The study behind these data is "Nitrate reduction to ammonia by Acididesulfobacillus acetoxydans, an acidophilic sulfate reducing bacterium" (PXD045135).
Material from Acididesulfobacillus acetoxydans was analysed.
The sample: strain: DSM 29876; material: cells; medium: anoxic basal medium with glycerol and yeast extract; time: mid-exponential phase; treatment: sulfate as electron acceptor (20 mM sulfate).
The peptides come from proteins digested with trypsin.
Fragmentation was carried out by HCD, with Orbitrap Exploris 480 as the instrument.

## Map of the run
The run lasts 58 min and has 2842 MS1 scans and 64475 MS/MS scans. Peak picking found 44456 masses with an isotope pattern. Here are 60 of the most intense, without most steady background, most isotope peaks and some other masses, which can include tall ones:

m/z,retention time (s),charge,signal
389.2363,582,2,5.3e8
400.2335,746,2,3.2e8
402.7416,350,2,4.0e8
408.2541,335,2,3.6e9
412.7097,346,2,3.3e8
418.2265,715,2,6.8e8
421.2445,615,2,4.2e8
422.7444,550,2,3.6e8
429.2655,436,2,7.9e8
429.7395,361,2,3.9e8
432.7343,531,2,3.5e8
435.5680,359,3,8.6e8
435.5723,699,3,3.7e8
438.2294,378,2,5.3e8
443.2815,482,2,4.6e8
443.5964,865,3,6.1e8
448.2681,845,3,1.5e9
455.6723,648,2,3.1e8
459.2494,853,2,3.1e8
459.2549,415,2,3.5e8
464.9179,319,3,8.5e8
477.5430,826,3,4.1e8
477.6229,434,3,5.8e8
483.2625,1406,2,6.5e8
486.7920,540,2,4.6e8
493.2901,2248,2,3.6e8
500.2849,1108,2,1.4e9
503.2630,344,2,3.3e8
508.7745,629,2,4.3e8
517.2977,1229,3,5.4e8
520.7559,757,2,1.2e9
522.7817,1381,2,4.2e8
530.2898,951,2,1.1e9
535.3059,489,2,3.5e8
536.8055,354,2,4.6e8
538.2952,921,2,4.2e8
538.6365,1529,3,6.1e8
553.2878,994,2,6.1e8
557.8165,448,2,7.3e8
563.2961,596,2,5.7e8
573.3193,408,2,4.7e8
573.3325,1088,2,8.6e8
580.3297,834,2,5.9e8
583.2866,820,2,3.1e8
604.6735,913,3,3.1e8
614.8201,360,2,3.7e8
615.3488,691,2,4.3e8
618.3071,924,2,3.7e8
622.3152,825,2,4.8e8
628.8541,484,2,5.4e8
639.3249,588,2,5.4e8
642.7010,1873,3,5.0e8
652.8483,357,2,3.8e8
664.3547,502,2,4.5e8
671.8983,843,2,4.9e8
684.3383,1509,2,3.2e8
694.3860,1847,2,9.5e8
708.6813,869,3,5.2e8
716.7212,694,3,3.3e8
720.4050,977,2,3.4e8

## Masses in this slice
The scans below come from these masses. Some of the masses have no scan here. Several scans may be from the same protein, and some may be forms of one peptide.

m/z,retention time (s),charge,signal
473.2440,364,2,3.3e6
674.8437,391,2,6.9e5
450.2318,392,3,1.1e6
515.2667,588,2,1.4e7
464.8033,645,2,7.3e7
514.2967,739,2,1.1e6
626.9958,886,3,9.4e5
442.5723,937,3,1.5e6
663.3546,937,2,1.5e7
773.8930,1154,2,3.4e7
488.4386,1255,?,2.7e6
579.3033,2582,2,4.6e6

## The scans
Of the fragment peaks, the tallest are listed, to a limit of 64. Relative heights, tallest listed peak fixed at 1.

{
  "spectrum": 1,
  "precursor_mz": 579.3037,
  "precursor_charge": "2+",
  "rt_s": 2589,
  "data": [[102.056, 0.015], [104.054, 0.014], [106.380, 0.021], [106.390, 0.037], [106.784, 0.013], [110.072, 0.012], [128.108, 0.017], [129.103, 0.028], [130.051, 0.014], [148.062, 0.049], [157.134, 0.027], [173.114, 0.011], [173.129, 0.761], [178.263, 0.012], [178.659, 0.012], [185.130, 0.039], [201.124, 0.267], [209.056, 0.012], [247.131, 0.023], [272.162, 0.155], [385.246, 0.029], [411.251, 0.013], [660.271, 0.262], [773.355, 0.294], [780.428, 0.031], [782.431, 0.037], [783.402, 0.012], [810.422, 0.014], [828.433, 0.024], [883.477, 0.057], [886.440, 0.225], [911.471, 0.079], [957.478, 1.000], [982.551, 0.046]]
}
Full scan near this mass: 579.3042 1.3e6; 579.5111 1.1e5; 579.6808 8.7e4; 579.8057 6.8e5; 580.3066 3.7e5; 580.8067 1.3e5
Assignment: unknown

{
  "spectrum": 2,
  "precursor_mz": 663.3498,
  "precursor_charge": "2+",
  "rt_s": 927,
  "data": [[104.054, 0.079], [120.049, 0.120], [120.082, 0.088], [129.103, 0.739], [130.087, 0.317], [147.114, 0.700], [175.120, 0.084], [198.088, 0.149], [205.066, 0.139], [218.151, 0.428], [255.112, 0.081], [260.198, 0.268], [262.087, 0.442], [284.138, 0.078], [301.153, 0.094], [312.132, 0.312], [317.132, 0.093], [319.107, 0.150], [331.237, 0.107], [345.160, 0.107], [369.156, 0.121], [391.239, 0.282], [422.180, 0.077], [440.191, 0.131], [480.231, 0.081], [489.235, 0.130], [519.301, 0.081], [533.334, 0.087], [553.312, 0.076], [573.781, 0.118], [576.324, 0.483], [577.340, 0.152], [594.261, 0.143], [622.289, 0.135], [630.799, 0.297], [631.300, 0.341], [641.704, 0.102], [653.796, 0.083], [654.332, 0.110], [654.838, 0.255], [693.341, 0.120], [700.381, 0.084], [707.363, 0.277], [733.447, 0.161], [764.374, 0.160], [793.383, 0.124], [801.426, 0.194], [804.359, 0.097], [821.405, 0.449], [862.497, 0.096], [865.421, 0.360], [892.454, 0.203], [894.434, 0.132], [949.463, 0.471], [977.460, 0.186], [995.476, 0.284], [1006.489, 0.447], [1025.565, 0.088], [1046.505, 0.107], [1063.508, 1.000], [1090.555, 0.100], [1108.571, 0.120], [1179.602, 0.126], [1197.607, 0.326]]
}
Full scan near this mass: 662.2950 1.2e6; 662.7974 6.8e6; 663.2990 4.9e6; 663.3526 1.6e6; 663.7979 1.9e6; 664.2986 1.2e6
Assignment: KGDYESITTIAK (fairly high, 90%)
Assignments: 147.114 (y1), 218.151 (y2), 331.237 (y3), 533.334 (y5), 733.447 (y7), 862.497 (y8), 1025.565 (y9), 1197.607 (y11), 301.153 (b3), 793.383 (b7), 894.434 (b8), 995.476 (b9), 1108.571 (b10), 1179.602 (b11), 129.103 (y1-H2O), 130.087 (y1-NH3), 977.460 (b9-H2O), 489.235 (b9-H2O 2+), 1090.555 (b10-H2O), 654.838 (parent-NH3 2+)
Likely co-fragmented peptide: GGM[+15.9949]GGGANMGQMLK [z=2] - 260.198 (y2), 262.087 (b3), 391.239 (y3), 519.301 (y4), 576.324 (y5), 707.363 (y6), 821.405 (y7), 949.463 (y9), 1006.489 (y10), 1063.508 (y11)

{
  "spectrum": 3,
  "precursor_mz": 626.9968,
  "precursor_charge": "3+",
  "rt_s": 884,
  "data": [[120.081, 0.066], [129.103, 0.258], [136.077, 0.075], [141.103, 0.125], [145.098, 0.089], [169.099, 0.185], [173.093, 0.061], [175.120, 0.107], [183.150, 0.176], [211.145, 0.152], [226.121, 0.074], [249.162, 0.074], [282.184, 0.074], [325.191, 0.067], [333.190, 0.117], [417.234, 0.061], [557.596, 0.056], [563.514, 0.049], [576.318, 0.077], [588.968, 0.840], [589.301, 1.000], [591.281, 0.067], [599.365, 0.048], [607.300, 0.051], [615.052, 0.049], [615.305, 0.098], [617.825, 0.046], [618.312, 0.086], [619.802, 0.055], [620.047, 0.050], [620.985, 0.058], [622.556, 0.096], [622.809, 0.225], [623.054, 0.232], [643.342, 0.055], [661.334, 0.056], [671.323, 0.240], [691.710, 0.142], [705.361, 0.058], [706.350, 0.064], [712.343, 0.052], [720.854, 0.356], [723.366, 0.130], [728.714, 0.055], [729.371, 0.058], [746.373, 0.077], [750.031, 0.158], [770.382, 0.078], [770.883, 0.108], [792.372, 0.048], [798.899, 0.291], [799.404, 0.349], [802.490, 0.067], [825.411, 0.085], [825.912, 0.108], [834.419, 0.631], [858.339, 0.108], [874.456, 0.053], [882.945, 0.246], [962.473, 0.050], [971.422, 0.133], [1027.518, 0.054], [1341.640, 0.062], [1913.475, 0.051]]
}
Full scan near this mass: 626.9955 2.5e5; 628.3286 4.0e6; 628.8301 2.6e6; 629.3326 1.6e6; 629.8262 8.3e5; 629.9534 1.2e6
Assignment: none found

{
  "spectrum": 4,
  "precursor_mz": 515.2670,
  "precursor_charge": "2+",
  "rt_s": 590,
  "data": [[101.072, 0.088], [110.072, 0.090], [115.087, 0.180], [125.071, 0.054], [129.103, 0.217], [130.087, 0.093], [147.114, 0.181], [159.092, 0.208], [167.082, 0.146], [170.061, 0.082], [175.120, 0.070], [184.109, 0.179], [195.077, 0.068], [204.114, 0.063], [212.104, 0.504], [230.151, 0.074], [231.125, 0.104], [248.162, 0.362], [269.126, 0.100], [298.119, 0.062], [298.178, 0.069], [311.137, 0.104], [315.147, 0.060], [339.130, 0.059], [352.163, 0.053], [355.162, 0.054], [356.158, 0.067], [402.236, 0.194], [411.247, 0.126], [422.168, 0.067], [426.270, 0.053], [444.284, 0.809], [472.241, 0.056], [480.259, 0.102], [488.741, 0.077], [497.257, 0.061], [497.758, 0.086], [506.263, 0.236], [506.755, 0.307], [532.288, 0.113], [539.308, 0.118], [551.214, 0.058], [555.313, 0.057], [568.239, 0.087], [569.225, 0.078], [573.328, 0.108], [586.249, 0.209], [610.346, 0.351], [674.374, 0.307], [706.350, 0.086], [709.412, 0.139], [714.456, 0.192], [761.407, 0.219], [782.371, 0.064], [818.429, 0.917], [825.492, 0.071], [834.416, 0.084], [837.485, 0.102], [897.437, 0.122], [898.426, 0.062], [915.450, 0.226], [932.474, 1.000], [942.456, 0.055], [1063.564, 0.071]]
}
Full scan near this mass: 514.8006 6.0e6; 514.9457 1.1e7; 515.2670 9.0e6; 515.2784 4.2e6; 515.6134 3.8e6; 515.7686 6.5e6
Assignment: none found
Seems to contain ions of: KHVDPEQVAQHVR [z=3] - 175.120 (y1), 411.247 (y3), 480.259 (b4), 539.308 (y4), 610.346 (y5), 706.350 (b6), 709.412 (y6), 834.416 (b7), 1063.564 (y9)

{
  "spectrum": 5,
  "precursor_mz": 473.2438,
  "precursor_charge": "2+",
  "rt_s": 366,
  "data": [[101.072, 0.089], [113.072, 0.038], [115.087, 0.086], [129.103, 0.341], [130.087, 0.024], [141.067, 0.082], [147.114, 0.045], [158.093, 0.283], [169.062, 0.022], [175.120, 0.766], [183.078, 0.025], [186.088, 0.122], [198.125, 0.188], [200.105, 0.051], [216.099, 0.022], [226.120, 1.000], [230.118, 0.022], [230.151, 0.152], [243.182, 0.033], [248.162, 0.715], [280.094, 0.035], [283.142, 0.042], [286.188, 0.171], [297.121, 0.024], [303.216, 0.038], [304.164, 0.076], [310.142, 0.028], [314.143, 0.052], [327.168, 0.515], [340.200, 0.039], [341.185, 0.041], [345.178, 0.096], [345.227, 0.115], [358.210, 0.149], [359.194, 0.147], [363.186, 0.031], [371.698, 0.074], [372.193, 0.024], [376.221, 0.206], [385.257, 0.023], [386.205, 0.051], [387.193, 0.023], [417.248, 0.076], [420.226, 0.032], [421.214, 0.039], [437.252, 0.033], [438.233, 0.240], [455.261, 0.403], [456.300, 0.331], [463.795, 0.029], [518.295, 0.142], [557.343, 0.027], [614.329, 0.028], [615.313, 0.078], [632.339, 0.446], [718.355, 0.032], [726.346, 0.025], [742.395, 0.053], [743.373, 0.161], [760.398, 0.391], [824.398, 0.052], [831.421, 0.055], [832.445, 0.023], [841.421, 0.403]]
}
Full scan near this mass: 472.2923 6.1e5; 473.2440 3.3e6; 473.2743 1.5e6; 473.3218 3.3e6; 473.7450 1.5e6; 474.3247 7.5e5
Assignment: NAQNTLER (high, 99%)
Assignments: 175.120 (y1), 304.164 (y2), 417.248 (y3), 518.295 (y4), 632.339 (y5), 760.398 (y6), 186.088 (b2), 314.143 (b3), 614.329 (y5-H2O), 615.313 (y5-NH3), 742.395 (y6-H2O), 743.373 (y6-NH3), 371.698 (y6-H2O 2+), 372.193 (y6-NH3 2+), 169.062 (b2-NH3), 297.121 (b3-NH3), 158.093 (a2), 101.072 (imm. Q)

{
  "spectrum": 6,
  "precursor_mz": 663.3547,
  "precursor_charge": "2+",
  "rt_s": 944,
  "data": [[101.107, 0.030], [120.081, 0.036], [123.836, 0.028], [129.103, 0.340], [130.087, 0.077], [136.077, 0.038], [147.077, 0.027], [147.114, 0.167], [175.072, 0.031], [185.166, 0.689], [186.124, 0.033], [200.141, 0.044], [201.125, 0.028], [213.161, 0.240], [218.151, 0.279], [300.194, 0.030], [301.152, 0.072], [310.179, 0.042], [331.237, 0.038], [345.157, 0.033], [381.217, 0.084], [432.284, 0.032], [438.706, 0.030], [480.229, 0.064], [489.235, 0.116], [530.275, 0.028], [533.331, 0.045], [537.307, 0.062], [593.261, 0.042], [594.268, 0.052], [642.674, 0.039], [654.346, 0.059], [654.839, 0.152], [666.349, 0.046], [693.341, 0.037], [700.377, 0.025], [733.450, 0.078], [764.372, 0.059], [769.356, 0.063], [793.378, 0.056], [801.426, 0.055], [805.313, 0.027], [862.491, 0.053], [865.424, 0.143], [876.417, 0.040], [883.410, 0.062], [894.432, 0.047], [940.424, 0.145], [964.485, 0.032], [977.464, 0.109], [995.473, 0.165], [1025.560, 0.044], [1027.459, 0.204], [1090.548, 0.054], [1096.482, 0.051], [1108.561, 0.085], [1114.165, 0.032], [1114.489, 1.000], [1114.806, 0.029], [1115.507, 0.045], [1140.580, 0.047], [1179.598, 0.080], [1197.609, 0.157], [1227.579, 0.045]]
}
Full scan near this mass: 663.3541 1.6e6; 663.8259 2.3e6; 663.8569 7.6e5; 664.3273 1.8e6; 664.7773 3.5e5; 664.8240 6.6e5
Same precursor as scan 2 and at about the same time. Recurring here: scan 2's y1, y2, y3, y5, y7, y8, y9 and y11.
Assignment: KGDYESITTIAK (high, 99%)
Assignments: 147.114 (y1), 218.151 (y2), 331.237 (y3), 432.284 (y4), 533.331 (y5), 733.450 (y7), 862.491 (y8), 1025.560 (y9), 1140.580 (y10), 1197.609 (y11), 186.124 (b2), 301.152 (b3), 593.261 (b5), 793.378 (b7), 894.432 (b8), 995.473 (b9), 1108.561 (b10), 1179.598 (b11), 129.103 (y1-H2O), 130.087 (y1-NH3), 200.141 (y2-H2O), 201.125 (y2-NH3), 876.417 (b8-H2O), 438.706 (b8-H2O 2+), 977.464 (b9-H2O), 489.235 (b9-H2O 2+), 1090.548 (b10-H2O), 101.107 (a1), 654.346 (parent-H2O 2+), 654.839 (parent-NH3 2+), 136.077 (imm. Y)
Likely co-fragmented peptide: FGGTVTAVSM[+15.9949]GGAR [z=2] - 594.268 (y6), 693.341 (y7), 764.372 (y8), 865.424 (y9)

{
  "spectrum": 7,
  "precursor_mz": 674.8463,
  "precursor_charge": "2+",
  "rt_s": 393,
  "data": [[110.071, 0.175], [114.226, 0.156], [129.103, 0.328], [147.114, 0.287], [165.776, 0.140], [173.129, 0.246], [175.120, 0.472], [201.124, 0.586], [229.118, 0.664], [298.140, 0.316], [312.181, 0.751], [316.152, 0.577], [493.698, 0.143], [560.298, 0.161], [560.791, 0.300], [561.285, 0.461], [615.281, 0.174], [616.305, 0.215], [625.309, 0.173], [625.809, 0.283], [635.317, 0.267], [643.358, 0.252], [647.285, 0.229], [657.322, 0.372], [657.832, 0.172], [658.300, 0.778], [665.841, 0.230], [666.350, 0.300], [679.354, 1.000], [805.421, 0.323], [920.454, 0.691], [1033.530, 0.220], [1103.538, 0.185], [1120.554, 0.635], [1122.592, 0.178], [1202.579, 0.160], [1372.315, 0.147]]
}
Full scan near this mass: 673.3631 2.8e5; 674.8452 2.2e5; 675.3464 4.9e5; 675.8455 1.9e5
Assignment: VESIDYKETHK (high, 99%)
Assignments: 147.114 (y1), 805.421 (y6), 920.454 (y7), 1033.530 (y8), 1120.554 (y9), 560.791 (y9 2+), 625.309 (y10 2+), 229.118 (b2), 316.152 (b3), 1202.579 (b10), 129.103 (y1-H2O), 1103.538 (y9-NH3), 616.305 (y10-H2O 2+), 298.140 (b3-H2O), 201.124 (a2), 665.841 (parent-H2O 2+), 110.071 (imm. H)

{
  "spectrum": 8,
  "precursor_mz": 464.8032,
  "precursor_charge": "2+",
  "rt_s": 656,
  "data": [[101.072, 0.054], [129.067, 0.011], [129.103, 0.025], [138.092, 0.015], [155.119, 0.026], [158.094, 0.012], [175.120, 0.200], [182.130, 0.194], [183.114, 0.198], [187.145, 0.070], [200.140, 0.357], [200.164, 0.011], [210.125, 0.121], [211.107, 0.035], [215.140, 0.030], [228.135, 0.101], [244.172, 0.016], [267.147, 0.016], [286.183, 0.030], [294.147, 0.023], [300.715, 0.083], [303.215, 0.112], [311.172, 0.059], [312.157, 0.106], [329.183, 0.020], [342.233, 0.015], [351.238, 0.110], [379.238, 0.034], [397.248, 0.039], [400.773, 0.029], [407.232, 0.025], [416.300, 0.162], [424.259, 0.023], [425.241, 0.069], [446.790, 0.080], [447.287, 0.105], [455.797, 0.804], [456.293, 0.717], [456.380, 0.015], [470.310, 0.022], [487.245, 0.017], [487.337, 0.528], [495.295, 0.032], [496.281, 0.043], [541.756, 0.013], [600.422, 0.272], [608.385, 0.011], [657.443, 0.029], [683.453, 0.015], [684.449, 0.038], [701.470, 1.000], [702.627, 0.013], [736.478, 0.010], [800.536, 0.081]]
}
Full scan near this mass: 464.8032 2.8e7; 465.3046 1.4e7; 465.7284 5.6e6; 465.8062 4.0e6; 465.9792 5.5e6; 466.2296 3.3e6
Assignment: QVTLAIKR (high, 99%)
Assignments: 175.120 (y1), 303.215 (y2), 416.300 (y3), 487.337 (y4), 244.172 (y4 2+), 600.422 (y5), 300.715 (y5 2+), 701.470 (y6), 351.238 (y6 2+), 800.536 (y7), 400.773 (y7 2+), 228.135 (b2), 329.183 (b3), 158.094 (y1-NH3), 470.310 (y4-NH3), 683.453 (y6-H2O), 684.449 (y6-NH3), 342.233 (y6-H2O 2+), 210.125 (b2-H2O), 211.107 (b2-NH3), 311.172 (b3-H2O), 312.157 (b3-NH3), 424.259 (b4-H2O), 425.241 (b4-NH3), 495.295 (b5-H2O), 496.281 (b5-NH3), 608.385 (b6-H2O), 736.478 (b7-H2O), 101.072 (a1), 200.140 (a2), 455.797 (parent-H2O 2+), 456.293 (parent-NH3 2+), 187.145 (internal TL-CO), 215.140 (internal TL)

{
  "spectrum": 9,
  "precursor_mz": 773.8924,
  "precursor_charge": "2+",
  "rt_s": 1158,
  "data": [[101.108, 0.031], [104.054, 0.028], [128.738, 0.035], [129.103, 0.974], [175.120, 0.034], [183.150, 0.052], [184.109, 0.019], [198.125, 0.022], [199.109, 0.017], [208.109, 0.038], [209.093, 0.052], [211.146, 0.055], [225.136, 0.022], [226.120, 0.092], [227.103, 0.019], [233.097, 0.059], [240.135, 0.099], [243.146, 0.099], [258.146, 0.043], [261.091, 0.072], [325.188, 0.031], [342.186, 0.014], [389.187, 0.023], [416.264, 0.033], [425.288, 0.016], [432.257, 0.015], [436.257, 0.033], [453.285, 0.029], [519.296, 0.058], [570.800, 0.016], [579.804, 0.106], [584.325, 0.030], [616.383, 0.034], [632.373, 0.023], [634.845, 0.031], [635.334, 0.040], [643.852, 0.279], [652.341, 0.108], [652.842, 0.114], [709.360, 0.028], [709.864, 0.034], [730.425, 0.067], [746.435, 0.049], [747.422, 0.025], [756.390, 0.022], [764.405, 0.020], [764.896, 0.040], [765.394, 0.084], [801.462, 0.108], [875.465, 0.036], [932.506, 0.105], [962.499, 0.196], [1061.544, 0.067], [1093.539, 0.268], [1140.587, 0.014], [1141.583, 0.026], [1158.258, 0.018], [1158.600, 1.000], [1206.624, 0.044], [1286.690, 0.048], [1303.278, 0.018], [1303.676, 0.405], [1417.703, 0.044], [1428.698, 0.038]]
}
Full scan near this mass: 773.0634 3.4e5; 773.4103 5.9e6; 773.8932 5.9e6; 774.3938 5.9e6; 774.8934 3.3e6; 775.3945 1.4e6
Assignment: MEKPEMANSLGAIR (high, 99%)
Assignments: 175.120 (y1), 416.264 (y4), 616.383 (y6), 730.425 (y7), 801.462 (y8), 932.506 (y9), 1061.544 (y10), 1158.600 (y11), 579.804 (y11 2+), 1286.690 (y12), 643.852 (y12 2+), 261.091 (b2), 389.187 (b3), 1140.587 (y11-H2O), 1141.583 (y11-NH3), 570.800 (y11-H2O 2+), 634.845 (y12-H2O 2+), 635.334 (y12-NH3 2+), 233.097 (a2), 240.135 (internal SLG-H2O), 258.146 (internal SLG), 101.108 (imm. K), 104.054 (imm. M)

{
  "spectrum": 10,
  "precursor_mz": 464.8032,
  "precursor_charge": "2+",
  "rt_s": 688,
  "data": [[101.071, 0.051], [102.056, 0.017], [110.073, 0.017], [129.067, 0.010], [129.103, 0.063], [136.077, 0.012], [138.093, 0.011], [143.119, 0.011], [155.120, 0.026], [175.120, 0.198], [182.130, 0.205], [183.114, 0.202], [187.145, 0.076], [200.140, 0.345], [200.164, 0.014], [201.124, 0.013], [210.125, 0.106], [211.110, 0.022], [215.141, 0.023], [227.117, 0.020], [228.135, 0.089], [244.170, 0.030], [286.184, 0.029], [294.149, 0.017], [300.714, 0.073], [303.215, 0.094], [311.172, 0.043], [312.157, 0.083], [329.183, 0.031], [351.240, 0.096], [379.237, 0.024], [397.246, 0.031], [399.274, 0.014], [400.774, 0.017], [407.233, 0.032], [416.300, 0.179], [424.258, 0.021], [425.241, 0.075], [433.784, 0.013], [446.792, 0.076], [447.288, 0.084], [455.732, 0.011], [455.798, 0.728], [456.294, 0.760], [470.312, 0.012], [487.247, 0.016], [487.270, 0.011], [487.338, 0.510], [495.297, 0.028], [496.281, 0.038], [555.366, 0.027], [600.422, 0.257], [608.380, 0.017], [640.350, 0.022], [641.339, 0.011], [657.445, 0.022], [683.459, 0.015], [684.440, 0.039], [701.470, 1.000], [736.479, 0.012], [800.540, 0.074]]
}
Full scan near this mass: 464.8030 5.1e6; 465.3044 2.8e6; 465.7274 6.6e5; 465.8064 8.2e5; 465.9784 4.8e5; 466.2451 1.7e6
Same precursor as scan 8. The peaks in common include scan 8's y4, y4 2+, y5, y5 2+, y6, y6 2+, y7 and y7 2+.
Assignment: QVTLAIKR (high, 99%)
Assignments: 175.120 (y1), 303.215 (y2), 416.300 (y3), 487.338 (y4), 244.170 (y4 2+), 600.422 (y5), 300.714 (y5 2+), 701.470 (y6), 351.240 (y6 2+), 800.540 (y7), 400.774 (y7 2+), 228.135 (b2), 329.183 (b3), 399.274 (y3-NH3), 470.312 (y4-NH3), 683.459 (y6-H2O), 684.440 (y6-NH3), 210.125 (b2-H2O), 211.110 (b2-NH3), 311.172 (b3-H2O), 312.157 (b3-NH3), 424.258 (b4-H2O), 425.241 (b4-NH3), 495.297 (b5-H2O), 496.281 (b5-NH3), 608.380 (b6-H2O), 736.479 (b7-H2O), 101.071 (a1), 200.140 (a2), 455.798 (parent-H2O 2+), 456.294 (parent-NH3 2+), 183.114 (internal VT-H2O), 187.145 (internal TL-CO), 201.124 (internal VT), 215.141 (internal TL)

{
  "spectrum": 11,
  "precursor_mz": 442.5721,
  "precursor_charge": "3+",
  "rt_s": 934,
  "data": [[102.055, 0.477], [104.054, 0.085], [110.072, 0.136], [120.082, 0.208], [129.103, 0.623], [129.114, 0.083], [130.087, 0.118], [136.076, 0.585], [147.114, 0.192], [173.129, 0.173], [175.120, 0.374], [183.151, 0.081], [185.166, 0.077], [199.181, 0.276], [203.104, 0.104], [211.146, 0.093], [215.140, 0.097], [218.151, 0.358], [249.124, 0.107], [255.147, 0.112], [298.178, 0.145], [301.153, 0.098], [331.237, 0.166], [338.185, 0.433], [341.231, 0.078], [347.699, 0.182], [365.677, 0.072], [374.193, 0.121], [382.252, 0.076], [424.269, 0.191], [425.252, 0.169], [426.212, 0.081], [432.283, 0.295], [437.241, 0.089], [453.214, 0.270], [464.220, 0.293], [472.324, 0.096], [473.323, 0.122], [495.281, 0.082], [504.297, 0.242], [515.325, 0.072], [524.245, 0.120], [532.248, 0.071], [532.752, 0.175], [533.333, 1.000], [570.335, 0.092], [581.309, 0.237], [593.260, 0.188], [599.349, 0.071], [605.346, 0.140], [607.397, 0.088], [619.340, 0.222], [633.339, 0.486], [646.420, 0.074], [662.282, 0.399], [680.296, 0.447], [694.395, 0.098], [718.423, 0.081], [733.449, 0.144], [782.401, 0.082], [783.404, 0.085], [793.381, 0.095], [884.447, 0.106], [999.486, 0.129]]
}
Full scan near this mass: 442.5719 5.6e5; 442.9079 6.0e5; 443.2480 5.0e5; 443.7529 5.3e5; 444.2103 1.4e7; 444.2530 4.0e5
Same neutral mass as scan 6, in a different charge state and at about the same time. The peaks in common include scan 6's b5, b7, y1, y2, y3, y4, y5 and y7.
Assignment: KGDYESITTIAK (high, 99%)
Assignments: 147.114 (y1), 218.151 (y2), 331.237 (y3), 432.283 (y4), 533.333 (y5), 646.420 (y6), 733.449 (y7), 301.153 (b3), 464.220 (b4), 593.260 (b5), 680.296 (b6), 793.381 (b7), 129.103 (y1-H2O), 130.087 (y1-NH3), 515.325 (y5-H2O), 662.282 (b6-H2O), 102.055 (imm. E), 136.076 (imm. Y)

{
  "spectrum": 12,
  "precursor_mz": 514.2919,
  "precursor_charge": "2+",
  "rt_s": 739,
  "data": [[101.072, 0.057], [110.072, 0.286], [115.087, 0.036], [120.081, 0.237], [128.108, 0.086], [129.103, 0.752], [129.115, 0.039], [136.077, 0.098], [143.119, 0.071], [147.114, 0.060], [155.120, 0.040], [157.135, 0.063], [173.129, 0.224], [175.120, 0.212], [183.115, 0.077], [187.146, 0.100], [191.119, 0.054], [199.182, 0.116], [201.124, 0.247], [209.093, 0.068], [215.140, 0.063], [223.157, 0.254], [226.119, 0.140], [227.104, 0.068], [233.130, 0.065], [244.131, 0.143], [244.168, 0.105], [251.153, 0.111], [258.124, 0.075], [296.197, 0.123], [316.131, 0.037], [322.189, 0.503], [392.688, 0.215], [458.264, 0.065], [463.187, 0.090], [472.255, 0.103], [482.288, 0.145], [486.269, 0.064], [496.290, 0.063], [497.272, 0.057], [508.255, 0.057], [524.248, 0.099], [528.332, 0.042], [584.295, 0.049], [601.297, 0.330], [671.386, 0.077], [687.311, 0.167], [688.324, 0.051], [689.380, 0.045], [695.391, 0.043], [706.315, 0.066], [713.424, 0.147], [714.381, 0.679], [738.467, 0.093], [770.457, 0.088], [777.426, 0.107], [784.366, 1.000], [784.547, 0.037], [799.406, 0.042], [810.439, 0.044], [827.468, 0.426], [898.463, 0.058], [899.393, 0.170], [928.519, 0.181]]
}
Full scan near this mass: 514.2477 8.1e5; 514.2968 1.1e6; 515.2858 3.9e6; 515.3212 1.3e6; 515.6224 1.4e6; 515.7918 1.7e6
Assignment: VTILENNPK (fairly high, 90%)
Assignments: 147.114 (y1), 244.168 (y2), 472.255 (y4), 601.297 (y5), 714.381 (y6), 827.468 (y7), 928.519 (y8), 201.124 (b2), 129.103 (y1-H2O), 810.439 (y7-NH3), 183.115 (b2-H2O), 296.197 (b3-H2O), 173.129 (a2)
Likely co-fragmented peptide: KDPYSDFR [z=2] - 175.120 (y1), 244.131 (b2), 322.189 (y2), 524.248 (y4), 687.311 (y5), 784.366 (y6), 899.393 (y7)

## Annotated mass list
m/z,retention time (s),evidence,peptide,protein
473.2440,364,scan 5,NAQNTLER,proB
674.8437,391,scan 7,VESIDYKETHK,rpsR
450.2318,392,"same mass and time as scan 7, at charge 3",VESIDYKETHK,rpsR
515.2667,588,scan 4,no label,-
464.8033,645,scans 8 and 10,QVTLAIKR,rpsR
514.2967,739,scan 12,VTILENNPK,Alanine dehydrogenase (A0A8S0W2B4)
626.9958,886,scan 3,no label,-
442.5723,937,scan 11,KGDYESITTIAK,2-dehydro-3-deoxy-phosphogluconate aldolase (A0A8S0X7E2)
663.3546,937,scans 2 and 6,KGDYESITTIAK,2-dehydro-3-deoxy-phosphogluconate aldolase (A0A8S0X7E2)
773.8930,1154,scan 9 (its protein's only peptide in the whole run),MEKPEMANSLGAIR,"Asp23 family, cell envelope-related function (A0A8S0X617) (rests on one peptide)"
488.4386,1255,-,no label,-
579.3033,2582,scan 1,no label,-

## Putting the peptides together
- Scans 7, 8 and 10: 2 peptides of Small ribosomal subunit protein bS18 (rpsR, A0A8S0W1R9). These scans cover residues 21-31 and 57-64 of its 76 residues.